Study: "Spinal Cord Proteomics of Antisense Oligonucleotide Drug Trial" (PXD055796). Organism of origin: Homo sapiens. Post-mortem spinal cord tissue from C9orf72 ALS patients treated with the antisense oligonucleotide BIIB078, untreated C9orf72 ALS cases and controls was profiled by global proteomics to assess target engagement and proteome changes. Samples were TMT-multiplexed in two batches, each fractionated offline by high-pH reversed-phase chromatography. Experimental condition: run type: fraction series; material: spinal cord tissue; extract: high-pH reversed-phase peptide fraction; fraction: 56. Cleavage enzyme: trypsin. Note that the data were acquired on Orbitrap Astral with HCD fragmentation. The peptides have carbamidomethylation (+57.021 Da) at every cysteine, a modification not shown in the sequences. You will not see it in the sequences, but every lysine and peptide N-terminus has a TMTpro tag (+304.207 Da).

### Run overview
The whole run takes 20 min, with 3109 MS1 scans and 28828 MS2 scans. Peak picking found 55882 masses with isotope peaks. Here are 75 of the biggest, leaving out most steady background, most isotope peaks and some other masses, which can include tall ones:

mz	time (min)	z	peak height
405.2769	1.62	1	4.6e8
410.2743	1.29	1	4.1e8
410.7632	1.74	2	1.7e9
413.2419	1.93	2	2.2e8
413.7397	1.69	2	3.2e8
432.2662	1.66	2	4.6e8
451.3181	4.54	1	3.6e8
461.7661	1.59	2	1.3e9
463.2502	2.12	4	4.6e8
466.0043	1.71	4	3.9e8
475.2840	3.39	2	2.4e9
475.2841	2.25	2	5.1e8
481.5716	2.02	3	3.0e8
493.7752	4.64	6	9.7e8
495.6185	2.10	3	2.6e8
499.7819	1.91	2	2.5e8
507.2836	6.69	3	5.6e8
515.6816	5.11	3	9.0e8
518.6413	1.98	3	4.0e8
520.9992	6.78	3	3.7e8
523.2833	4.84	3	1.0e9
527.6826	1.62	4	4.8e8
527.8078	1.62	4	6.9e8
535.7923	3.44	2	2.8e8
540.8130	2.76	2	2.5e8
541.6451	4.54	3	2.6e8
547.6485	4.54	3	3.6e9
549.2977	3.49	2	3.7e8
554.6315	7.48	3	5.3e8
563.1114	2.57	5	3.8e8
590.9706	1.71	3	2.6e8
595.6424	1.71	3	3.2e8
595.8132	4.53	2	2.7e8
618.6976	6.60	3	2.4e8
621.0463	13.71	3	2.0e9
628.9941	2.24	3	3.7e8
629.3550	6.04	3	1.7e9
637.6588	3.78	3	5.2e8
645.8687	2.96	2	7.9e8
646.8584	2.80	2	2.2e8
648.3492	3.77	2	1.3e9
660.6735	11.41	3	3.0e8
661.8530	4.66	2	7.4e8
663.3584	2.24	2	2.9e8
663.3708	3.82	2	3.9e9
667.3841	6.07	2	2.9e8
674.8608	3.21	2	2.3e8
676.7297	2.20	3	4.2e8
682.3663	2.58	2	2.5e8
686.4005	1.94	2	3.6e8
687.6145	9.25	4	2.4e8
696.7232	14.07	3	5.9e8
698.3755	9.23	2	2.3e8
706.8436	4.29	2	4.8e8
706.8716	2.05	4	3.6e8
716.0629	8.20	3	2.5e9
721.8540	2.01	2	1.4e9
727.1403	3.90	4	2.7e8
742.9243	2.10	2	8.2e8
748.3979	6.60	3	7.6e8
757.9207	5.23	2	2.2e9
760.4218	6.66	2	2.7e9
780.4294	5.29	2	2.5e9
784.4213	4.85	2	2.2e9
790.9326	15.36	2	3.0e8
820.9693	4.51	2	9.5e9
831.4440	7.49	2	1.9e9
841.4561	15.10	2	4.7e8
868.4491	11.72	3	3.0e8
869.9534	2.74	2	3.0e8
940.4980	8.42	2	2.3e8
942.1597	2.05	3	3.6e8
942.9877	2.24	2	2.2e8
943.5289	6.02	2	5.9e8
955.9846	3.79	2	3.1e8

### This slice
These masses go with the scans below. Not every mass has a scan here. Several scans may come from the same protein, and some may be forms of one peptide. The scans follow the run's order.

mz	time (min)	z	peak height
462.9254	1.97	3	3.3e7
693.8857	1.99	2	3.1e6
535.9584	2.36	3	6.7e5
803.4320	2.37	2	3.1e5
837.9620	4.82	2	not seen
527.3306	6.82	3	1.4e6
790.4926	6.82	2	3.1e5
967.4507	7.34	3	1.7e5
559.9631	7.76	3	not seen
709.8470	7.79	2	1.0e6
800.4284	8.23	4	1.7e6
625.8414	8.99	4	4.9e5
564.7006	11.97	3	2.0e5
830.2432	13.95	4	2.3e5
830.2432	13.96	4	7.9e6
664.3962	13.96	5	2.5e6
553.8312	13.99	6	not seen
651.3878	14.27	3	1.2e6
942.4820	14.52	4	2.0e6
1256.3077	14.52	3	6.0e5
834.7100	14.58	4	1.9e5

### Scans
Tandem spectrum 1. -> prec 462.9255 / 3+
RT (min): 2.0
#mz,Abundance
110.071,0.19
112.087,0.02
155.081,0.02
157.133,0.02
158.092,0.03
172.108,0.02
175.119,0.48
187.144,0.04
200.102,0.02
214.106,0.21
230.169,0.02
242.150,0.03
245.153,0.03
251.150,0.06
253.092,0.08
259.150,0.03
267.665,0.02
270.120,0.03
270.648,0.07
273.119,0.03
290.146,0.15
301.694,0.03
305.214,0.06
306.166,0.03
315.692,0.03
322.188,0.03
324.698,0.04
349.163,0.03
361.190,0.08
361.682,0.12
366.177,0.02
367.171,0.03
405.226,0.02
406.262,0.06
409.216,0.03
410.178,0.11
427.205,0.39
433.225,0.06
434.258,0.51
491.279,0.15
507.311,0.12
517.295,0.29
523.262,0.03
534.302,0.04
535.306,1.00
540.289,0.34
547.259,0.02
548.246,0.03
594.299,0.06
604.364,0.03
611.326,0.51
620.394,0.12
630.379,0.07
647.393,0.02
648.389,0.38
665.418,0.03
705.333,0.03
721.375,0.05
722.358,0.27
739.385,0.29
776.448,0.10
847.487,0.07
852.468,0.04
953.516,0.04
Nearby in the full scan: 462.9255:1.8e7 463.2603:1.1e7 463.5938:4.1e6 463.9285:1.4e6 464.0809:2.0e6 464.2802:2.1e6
Proposed sequence: ETLQALHDR
Confidence: 99%
Alternative assignments: -
Source protein: Carnosine synthase 1 (CARNS1, A5YM72)
Labelled peaks:
b2	535.306
b1	434.258
y5	611.326
y1	175.119
y3	427.205
b3	648.389
y4	540.289
b2-H2O	517.295
y6	739.385
y6-NH3	722.358
y3++	214.106
Imm-H	110.071
y2	290.146
y6-NH3++	361.682
a2	507.311
a3	620.394
y3-NH3	410.178
b4	776.448
internal-HD	253.092
y6-H2O++	361.190
b3-H2O	630.379
y4++	270.648
b5	847.487
a1	406.262
internal-LH	251.150
tag ion	305.214
y5-NH3	594.299
y6-H2O	721.375
y8	953.516
y7	852.468
y2-NH3	273.119
internal-ALH	322.188
y5++	306.166
y4-NH3	523.262
y1-NH3	158.092
internal-LQ	242.150
Imm-R-NH3	112.087
internal-LHD	366.177
internal-QA	200.102
internal-QA-CO	172.108

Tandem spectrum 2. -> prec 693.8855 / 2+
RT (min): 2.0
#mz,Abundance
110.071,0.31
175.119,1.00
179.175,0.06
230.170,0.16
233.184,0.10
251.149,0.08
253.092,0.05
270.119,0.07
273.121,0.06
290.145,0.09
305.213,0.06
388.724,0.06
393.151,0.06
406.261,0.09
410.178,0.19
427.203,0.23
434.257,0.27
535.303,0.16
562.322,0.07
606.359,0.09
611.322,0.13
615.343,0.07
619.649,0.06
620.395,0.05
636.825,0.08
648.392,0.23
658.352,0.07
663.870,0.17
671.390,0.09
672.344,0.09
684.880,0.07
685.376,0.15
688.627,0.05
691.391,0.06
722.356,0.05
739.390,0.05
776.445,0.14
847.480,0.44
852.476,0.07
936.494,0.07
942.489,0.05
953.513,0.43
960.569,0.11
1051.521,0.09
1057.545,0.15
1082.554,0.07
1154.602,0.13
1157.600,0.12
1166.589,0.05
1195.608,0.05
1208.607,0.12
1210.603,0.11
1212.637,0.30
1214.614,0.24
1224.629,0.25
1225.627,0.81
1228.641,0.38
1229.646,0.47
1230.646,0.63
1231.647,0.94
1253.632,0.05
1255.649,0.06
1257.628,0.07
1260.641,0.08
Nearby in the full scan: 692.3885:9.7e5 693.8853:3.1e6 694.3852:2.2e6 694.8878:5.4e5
Same neutral mass as scan 1, at another charge and at about the same time. Recurring here: scan 1's b5, y1, y2, y3, y5, y6, y7 and y8.
Proposed sequence: ETLQALHDR
Confidence: 99%
Alternative assignments: -
Source protein: Carnosine synthase 1 (CARNS1, A5YM72)
Labelled peaks:
y1	175.119
b5	847.480
y8	953.513
Imm-H	110.071
b8	1212.637
b1	434.257
y3	427.203
b3	648.392
y3-NH3	410.178
b2	535.303
precursor-NH3++	685.376
b4	776.445
y5	611.322
b6	960.569
y2	290.145
a1	406.261
internal-LH	251.149
y7	852.476
precursor-H2O++	684.880
y8-NH3	936.494
y2-NH3	273.121
tag ion	305.213
a3	620.395
y6-NH3	722.356
internal-HD	253.092
b8-NH3	1195.608
y6	739.390

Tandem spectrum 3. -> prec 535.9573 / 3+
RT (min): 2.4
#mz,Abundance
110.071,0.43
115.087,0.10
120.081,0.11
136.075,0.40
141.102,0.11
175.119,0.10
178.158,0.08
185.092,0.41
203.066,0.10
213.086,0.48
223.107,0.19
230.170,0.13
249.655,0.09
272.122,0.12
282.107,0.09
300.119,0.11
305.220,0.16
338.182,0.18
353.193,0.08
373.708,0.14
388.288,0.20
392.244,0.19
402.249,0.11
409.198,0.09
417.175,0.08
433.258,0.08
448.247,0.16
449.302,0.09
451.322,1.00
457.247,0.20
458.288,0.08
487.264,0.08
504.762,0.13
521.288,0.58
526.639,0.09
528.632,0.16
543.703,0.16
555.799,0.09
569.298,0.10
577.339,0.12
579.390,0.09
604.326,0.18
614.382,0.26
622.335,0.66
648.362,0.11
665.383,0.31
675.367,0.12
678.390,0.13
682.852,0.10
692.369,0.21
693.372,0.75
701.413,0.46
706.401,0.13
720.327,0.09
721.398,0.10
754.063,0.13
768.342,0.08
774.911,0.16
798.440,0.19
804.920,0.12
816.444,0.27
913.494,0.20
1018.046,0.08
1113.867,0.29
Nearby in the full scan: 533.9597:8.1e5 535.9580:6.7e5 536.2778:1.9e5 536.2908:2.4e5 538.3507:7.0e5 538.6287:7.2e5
Proposed sequence: SETAPDSYK
Confidence: 99%
Alternative assignments: -
Source protein: Ensconsin (MAP7, Q14244)
Labelled peaks:
y1	451.322
b4	693.372
b3	622.335
b2	521.288
internal-PD	213.086
y3	701.413
internal-PD-CO	185.092
Imm-Y	136.075
y4	816.444
y2	614.382
y5++	457.247
y5	913.494
b1	392.244
b3-H2O	604.326
y5-H2O++	448.247
b4-H2O	675.367
internal-PDS	300.119
internal-DS	203.066
internal-PDS-H2O	282.107

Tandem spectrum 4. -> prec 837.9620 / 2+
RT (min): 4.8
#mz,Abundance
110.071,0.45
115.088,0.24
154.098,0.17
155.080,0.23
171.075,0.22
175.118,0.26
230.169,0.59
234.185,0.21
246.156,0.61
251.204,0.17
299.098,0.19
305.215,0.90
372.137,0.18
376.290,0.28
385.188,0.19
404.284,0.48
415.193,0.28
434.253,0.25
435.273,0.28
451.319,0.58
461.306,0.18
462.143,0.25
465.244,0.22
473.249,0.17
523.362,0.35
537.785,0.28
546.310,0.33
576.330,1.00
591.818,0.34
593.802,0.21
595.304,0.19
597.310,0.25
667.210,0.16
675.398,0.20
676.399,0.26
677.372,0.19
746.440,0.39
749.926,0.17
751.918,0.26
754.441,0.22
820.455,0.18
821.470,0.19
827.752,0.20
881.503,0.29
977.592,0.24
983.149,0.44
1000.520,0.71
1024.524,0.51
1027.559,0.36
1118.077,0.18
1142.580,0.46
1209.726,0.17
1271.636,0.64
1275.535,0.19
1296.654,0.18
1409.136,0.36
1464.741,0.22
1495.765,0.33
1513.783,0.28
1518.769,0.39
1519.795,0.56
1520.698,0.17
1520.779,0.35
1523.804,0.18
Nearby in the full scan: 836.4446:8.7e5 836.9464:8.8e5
Proposed sequence: VGDVAYDEAK
Confidence: 99%
Alternative assignments: -
Source protein: C-1-tetrahydrofolate synthase, cytoplasmic (MTHFD1, P11586)
Labelled peaks:
b3	576.330
tag ion	305.215
y6	1000.520
y9	1271.636
y1	451.319
b7	1024.524
b1	404.284
b5	746.440
a1	376.290
y5++	465.244
b4	675.398
b2	461.306

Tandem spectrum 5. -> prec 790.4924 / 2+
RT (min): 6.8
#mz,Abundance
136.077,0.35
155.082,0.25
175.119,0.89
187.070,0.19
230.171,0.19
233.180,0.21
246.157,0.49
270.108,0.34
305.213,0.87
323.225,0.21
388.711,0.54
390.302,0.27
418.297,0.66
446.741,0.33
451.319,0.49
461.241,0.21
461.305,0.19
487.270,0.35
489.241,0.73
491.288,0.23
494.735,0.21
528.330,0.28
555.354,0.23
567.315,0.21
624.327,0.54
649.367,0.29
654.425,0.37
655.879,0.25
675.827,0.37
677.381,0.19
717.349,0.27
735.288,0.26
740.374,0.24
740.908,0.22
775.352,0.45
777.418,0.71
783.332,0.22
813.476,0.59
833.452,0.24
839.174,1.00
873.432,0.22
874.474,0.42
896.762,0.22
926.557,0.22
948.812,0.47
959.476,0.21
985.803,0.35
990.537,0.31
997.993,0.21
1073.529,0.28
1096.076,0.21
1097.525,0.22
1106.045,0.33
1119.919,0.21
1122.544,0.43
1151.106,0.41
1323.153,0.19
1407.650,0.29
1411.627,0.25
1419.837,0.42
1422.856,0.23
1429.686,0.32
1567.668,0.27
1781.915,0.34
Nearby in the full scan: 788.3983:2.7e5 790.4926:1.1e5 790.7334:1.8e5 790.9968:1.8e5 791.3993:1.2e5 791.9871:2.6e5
Proposed sequence: LHVIFGGTK
Confidence: 90%
Alternative assignments: -
Source protein: Endoplasmic reticulum transmembrane helix translocase (ATP13A1, Q9HD20)
Labelled peaks:
tag ion	305.213
b1	418.297
y5	813.476
y1	451.319
b3	654.425
a1	390.302
b2	555.354
y6	926.557

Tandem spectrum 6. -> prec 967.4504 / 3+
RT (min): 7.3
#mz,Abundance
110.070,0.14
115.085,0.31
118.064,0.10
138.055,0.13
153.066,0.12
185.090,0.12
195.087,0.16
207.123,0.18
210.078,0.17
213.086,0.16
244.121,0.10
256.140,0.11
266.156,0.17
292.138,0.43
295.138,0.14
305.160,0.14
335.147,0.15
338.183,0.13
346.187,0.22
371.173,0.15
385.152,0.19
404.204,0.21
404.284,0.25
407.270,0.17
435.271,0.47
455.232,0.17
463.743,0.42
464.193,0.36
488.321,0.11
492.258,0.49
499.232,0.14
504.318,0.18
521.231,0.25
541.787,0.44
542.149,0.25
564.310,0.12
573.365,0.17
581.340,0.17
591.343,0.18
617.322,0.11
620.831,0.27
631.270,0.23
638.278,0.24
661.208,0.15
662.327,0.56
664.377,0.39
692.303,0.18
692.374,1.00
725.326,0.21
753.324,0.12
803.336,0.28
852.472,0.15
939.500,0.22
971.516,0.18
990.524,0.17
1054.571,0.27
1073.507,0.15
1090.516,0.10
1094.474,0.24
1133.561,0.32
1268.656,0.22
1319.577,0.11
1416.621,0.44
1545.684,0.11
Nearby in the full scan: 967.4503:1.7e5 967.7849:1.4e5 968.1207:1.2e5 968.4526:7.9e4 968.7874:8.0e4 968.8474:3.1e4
Proposed sequence: VCQPHGVWSEPPQCLEIDECR
Confidence: 99%
Alternative assignments: -
Source protein: Sushi, nidogen and EGF-like domain-containing protein 1 (SNED1, Q8TER0)
Labelled peaks:
b3	692.374
b6++	492.258
b7++	541.787
y11	1416.621
b5++	463.743
a3	664.377
y3	464.193
y6-H2O	803.336
b1	404.284
y8	1094.474
b8	1268.656
internal-PPQCLE	725.326
y5	692.303
b5-NH3++	455.232
y2	335.147
Imm-H	110.070
internal-PQCL	499.232
b2	564.310
y12	1545.684
y10	1319.577

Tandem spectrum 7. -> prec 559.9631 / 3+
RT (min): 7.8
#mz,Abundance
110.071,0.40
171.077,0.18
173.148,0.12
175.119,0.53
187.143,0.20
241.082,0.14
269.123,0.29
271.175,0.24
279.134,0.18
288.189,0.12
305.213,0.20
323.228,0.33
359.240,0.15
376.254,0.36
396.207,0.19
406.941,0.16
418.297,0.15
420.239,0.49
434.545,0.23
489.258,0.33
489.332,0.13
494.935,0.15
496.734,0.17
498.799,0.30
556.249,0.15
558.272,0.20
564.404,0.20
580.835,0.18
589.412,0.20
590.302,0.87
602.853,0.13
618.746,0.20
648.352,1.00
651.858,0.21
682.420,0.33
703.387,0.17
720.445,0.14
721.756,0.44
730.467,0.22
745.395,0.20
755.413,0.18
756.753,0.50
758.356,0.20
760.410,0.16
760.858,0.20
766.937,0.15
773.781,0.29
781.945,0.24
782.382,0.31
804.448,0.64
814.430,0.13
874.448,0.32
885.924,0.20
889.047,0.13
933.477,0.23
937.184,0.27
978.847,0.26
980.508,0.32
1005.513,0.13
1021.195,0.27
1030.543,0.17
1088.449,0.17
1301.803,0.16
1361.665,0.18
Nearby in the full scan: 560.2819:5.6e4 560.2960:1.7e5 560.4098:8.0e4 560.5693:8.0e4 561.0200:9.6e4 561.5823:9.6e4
Proposed sequence: DIDPETITWQR
Confidence: 99%
Alternative assignments: -
Source protein: C-1-tetrahydrofolate synthase, cytoplasmic (MTHFD1, P11586)
Labelled peaks:
b3	648.352
y4	590.302
y6	804.448
y1	175.119
b1	420.239
y3	489.258
b5	874.448
y7	933.477
b4	745.395
tag ion	305.213
y5	703.387
y8	1030.543

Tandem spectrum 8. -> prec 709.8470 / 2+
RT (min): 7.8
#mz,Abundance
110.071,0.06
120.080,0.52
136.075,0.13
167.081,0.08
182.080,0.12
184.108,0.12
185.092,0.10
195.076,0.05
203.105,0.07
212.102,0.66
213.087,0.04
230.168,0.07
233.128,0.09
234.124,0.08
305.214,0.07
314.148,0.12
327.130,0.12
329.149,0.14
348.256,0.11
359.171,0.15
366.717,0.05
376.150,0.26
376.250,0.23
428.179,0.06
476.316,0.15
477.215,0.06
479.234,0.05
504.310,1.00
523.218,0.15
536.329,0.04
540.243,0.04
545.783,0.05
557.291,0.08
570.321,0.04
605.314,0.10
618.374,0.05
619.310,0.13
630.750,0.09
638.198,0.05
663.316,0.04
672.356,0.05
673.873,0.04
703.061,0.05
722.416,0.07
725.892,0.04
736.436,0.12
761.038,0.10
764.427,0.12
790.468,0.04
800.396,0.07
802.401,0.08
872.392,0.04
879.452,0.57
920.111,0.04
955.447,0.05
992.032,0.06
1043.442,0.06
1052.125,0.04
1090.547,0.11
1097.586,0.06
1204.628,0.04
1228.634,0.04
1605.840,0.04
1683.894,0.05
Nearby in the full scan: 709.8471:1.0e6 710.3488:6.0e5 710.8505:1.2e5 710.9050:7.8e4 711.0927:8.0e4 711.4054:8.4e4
Proposed sequence: AQPYDPNFY
Confidence: 99%
Alternative assignments: -
Source protein: Heterogeneous nuclear ribonucleoprotein K (HNRNPK, P61978)
Labelled peaks:
b2	504.310
internal-PN	212.102
b5	879.452
Imm-F	120.080
internal-PYD	376.150
b1	376.250
y4-NH3	523.218
a2	476.316
internal-PNF	359.171
y2	329.149
Imm-Y	136.075
b4	764.427
y1	182.080
internal-PN-CO	184.108
internal-DPN	327.130
b7	1090.547
a1	348.256
internal-DP-CO	185.092
tag ion	305.214
y8	1043.442
internal-DP	213.087
y4	540.243

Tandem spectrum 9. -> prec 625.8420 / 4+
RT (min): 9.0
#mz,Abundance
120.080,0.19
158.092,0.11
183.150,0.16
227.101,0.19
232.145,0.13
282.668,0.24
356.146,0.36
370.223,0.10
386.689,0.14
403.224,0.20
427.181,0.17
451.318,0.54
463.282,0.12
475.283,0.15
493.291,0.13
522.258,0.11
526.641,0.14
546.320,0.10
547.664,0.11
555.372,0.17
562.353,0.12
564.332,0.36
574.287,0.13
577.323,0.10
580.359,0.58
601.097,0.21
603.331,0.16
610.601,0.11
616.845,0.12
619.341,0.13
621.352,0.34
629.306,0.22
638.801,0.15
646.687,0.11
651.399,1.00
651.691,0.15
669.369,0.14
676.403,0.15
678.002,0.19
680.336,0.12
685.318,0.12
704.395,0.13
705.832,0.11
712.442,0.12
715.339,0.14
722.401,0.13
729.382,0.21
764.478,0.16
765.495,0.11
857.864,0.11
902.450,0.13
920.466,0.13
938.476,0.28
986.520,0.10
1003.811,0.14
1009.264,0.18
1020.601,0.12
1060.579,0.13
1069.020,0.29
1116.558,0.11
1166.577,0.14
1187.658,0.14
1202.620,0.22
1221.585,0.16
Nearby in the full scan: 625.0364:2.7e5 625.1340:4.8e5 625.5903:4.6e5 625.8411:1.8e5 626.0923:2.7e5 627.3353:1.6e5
Proposed sequence: TSAGTTDPEEATRLLAEK via the M+2 peak
Confidence: 90%
Alternative assignments: -
Source protein: Ensconsin (MAP7, Q14244)
Labelled peaks:
y3	651.399
y2	580.359
y1	451.318
b3	564.332
internal-PEE	356.146
b4	621.352
b7	938.476
internal-PEEA	427.181
y4	764.478
b4-H2O	603.331
b2-H2O	475.283
y16+++	669.369
b2	493.291
b7-H2O	920.466
b5	722.401
b5-H2O	704.395
y2-H2O	562.353
b3-H2O	546.320

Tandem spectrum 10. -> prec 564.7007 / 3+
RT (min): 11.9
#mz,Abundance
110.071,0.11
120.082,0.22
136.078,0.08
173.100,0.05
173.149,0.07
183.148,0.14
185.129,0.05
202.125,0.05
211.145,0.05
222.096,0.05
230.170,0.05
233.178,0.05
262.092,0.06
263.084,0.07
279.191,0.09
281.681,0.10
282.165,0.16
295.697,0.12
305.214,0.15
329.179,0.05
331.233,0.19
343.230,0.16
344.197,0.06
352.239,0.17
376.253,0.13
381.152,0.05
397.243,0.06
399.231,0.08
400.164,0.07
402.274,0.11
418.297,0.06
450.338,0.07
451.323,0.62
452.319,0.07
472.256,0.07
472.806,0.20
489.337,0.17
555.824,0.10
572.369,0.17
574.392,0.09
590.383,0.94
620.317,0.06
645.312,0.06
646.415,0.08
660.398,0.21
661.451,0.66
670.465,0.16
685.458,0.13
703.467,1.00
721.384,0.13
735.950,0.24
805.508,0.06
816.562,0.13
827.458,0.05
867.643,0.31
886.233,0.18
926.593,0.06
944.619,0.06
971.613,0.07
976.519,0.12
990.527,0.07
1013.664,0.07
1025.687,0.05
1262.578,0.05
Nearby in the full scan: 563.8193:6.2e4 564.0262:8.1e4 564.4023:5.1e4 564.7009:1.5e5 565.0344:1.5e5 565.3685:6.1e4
Proposed sequence: ALTLIAGSPLK
Confidence: 99%
Alternative assignments: -
Source protein: Cullin-associated NEDD8-dissociated protein 1 (CAND1, Q86VP6)
Labelled peaks:
b4	703.467
b3	590.383
y3	661.451
y1	451.323
y3++	331.233
b3-H2O	572.369
b2	489.337
tag ion	305.214
internal-PL-CO	183.148
b5	816.562
b4-H2O	685.458
b1	376.253
y7-H2O	971.613
b7	944.619
b7-H2O	926.593
y5	805.508
internal-IA	185.129
internal-PL	211.145

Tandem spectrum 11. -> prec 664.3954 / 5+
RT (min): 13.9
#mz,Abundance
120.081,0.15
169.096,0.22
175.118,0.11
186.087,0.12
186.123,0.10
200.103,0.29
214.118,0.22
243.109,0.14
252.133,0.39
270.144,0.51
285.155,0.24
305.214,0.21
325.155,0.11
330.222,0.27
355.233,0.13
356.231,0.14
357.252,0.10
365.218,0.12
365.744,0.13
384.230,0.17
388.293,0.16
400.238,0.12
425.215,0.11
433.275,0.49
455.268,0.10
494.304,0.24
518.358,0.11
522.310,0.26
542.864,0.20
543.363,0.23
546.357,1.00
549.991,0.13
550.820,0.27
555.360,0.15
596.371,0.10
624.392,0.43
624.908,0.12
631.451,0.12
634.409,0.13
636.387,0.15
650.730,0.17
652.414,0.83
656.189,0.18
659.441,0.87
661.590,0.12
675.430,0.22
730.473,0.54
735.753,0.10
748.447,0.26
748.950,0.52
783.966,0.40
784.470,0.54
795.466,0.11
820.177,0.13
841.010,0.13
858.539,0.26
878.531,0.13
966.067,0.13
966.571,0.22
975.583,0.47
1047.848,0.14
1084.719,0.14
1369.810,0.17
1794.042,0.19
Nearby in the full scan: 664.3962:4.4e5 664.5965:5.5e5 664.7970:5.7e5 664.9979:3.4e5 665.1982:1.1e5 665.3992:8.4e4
Proposed sequence: QLLAQQGGVAVPATLAFTYKPPGLLR
Confidence: 99%
Alternative assignments: -
Source protein: Carnosine synthase 1 (CARNS1, A5YM72)
Labelled peaks:
b2	546.357
b3	659.441
y6	652.414
b4	730.473
y11++ iso1	784.470
internal-PAT	270.144
b1	433.275
y8++	624.392
y11++	783.966
internal-PPG	252.133
internal-AQ	200.103
b5	858.539
y10++	748.447
internal-GGVA	285.155
y7++ iso1	543.363
internal-GGV	214.118
y15-NH3++	966.571
internal-PA	169.096
tag ion	305.214
y7++	542.864
b11	1369.810
Imm-F	120.081
y5	555.360
internal-QGG	243.109
y7	1084.719
y15-H2O++	966.067
internal-QG	186.087
internal-PPGL	365.218
a3	631.451
y1	175.118
a2	518.358
internal-YK	596.371

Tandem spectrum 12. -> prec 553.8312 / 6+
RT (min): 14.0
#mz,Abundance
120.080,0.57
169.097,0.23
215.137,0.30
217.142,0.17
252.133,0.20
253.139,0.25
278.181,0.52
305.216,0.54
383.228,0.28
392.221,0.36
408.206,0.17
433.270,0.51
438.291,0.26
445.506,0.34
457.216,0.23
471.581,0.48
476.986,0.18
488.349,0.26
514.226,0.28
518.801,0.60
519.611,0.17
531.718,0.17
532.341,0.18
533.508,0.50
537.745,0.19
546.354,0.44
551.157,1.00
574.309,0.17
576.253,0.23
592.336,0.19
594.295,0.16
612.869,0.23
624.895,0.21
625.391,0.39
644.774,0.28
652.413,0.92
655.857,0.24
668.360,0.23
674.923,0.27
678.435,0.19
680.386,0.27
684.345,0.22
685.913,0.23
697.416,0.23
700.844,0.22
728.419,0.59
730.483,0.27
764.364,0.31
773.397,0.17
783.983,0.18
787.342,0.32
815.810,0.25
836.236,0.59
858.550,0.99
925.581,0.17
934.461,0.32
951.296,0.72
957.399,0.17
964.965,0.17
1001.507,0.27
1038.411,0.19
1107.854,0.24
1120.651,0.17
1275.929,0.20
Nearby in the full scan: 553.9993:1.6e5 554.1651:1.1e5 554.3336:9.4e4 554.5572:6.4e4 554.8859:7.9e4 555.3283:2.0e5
Same neutral mass as scan 11, in a different charge state and at about the same time. Shared peaks include that scan's b1, b2, b4, b5, y6 and y11++.
Proposed sequence: QLLAQQGGVAVPATLAFTYKPPGLLR
Confidence: 90%
Alternative assignments: -
Source protein: Carnosine synthase 1 (CARNS1, A5YM72)
Labelled peaks:
b5	858.550
y6	652.413
Imm-F	120.080
tag ion	305.216
y5++	278.181
b1	433.270
b2	546.354
internal-PATL	383.228
b4	730.483
y9++	674.923
internal-PPG	252.133
y11++	783.983

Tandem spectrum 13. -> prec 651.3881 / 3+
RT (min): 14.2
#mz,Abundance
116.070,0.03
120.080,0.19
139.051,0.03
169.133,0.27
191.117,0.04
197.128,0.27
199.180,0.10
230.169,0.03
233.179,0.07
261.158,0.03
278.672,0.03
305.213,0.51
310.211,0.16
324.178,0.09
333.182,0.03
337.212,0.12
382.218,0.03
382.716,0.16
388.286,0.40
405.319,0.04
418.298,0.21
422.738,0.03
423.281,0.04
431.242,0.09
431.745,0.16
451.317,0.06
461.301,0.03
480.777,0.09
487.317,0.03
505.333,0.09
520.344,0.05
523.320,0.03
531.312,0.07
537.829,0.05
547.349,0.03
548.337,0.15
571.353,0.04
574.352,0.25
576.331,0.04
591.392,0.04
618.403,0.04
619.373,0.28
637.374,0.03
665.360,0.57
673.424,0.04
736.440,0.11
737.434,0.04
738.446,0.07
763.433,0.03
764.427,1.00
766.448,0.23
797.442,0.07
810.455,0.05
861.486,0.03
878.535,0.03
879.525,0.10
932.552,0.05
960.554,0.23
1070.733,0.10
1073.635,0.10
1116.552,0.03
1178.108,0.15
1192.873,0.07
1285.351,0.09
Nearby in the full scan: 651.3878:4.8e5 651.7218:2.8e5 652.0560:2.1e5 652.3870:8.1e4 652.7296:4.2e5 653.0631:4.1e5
Proposed sequence: LSCVPVLIFAN(-nh3)K
Confidence: 75%
Alternative assignments: -
Source protein: ADP-ribosylation factor-like protein 3 (ARL3, P36405), if the peptide is right
Labelled peaks:
b4	764.427
b3	665.360
tag ion	305.213
y3	619.373
internal-VP-CO	169.133
internal-VP	197.128
y4	766.448
b6	960.554
b1	418.298
Imm-F	120.080
internal-PVL	310.211
y2	548.337
a4	736.440
y5	879.525
b7	1073.635
b2	505.333
y2-NH3	531.312
y1	451.317
a6	932.552
y7-NH3++	537.829
internal-IF	261.158
b5	861.486
b2-H2O	487.317
a3	637.374

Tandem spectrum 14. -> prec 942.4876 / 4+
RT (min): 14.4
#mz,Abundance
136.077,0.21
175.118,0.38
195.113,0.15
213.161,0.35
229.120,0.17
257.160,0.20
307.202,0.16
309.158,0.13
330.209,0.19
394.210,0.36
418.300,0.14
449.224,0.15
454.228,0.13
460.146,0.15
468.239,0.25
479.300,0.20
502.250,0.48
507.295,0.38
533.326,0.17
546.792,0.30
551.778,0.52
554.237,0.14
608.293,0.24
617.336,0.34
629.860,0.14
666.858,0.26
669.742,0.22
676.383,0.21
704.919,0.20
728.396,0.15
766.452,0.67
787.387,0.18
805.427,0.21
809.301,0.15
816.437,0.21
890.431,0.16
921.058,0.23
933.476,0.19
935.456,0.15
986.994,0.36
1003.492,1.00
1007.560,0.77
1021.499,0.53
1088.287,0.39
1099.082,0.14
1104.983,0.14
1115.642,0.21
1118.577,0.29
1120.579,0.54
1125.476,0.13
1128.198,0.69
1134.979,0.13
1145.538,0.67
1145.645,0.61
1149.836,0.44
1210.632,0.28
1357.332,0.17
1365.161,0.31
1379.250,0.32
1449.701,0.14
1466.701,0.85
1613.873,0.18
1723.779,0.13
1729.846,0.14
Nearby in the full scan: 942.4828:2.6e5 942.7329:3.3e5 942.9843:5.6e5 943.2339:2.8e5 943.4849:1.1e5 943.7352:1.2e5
Proposed sequence: LEEEESVLVEAVYPPAQLPCSDGPSPGPGLAVR
Confidence: 90%
Alternative assignments: -
Source protein: Carnosine synthase 1 (CARNS1, A5YM72)
Labelled peaks:
b6-H2O	1003.492
y15	1466.701
y11	1007.560
y8	766.452
b7	1120.579
b6	1021.499
y1	175.118
internal-PPAQL	507.295
internal-PPAQ	394.210
y20++	986.994
Imm-Y	136.077
b3	676.383
b4	805.427
y2-NH3	257.160
b12-H2O	1613.873
internal-PCSD	460.146
b1	418.300

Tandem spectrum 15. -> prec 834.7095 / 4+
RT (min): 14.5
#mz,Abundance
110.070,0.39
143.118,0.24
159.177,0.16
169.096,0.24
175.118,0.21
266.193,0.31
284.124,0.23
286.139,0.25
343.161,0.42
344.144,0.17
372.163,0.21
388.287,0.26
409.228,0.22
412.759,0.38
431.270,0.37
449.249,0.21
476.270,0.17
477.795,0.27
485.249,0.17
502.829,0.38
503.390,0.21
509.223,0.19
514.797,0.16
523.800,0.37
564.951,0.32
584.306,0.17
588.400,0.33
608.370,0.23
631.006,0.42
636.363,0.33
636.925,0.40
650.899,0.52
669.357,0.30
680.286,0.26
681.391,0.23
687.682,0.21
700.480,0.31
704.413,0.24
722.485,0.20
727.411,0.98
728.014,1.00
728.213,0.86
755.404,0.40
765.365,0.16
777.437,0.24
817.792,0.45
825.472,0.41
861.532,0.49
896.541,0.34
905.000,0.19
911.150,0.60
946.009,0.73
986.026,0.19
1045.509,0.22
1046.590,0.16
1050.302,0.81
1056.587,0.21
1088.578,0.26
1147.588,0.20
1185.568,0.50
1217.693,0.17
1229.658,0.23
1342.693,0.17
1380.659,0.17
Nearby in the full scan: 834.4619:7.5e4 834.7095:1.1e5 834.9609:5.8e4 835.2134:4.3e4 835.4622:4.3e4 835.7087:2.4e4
Proposed sequence: unidentified

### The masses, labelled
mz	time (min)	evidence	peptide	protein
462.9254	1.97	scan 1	ETLQALHDR	CARNS1
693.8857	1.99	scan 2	ETLQALHDR	CARNS1
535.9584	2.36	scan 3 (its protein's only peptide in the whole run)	SETAPDSYK	MAP7 (rests on one peptide)
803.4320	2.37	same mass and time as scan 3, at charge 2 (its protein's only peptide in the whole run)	SETAPDSYK	MAP7 (rests on one peptide)
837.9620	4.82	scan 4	VGDVAYDEAK	MTHFD1
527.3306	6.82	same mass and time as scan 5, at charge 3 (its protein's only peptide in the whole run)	LHVIFGGTK	ATP13A1 (rests on one peptide)
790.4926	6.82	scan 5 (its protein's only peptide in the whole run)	LHVIFGGTK	ATP13A1 (rests on one peptide)
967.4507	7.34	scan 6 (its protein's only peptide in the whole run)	VCQPHGVWSEPPQCLEIDECR	SNED1 (rests on one peptide)
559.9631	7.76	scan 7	DIDPETITWQR	MTHFD1
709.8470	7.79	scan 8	AQPYDPNFY	HNRNPK
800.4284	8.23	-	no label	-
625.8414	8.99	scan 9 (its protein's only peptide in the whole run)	TSAGTTDPEEATRLLAEK via the M+2 peak	MAP7 (rests on one peptide)
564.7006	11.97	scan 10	ALTLIAGSPLK	CAND1
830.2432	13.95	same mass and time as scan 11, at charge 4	QLLAQQGGVAVPATLAFTYKPPGLLR	CARNS1
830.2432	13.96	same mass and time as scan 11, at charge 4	QLLAQQGGVAVPATLAFTYKPPGLLR	CARNS1
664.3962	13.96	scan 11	QLLAQQGGVAVPATLAFTYKPPGLLR	CARNS1
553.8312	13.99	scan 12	QLLAQQGGVAVPATLAFTYKPPGLLR	CARNS1
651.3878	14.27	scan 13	LSCVPVLIFAN(-nh3)K (uncertain)	ARL3, if the peptide is right
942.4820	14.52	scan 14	LEEEESVLVEAVYPPAQLPCSDGPSPGPGLAVR	CARNS1
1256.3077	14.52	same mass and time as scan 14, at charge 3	LEEEESVLVEAVYPPAQLPCSDGPSPGPGLAVR	CARNS1
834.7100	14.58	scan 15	no label	-

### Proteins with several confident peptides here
- Scans 1, 2, 11, 12 and 14: 3 peptides of Carnosine synthase 1 (CARNS1, A5YM72). These scans cover residues 95-120, 199-231 and 757-765 of its 827 residues.
- Scans 3 and 9: 2 peptides of Ensconsin (MAP7, Q14244). These scans cover residues 20-28 and 469-486 of its 749 residues.
- Scans 4 and 7: 2 peptides of C-1-tetrahydrofolate synthase, cytoplasmic (MTHFD1, P11586). These scans cover residues 253-262 and 522-532 of its 935 residues.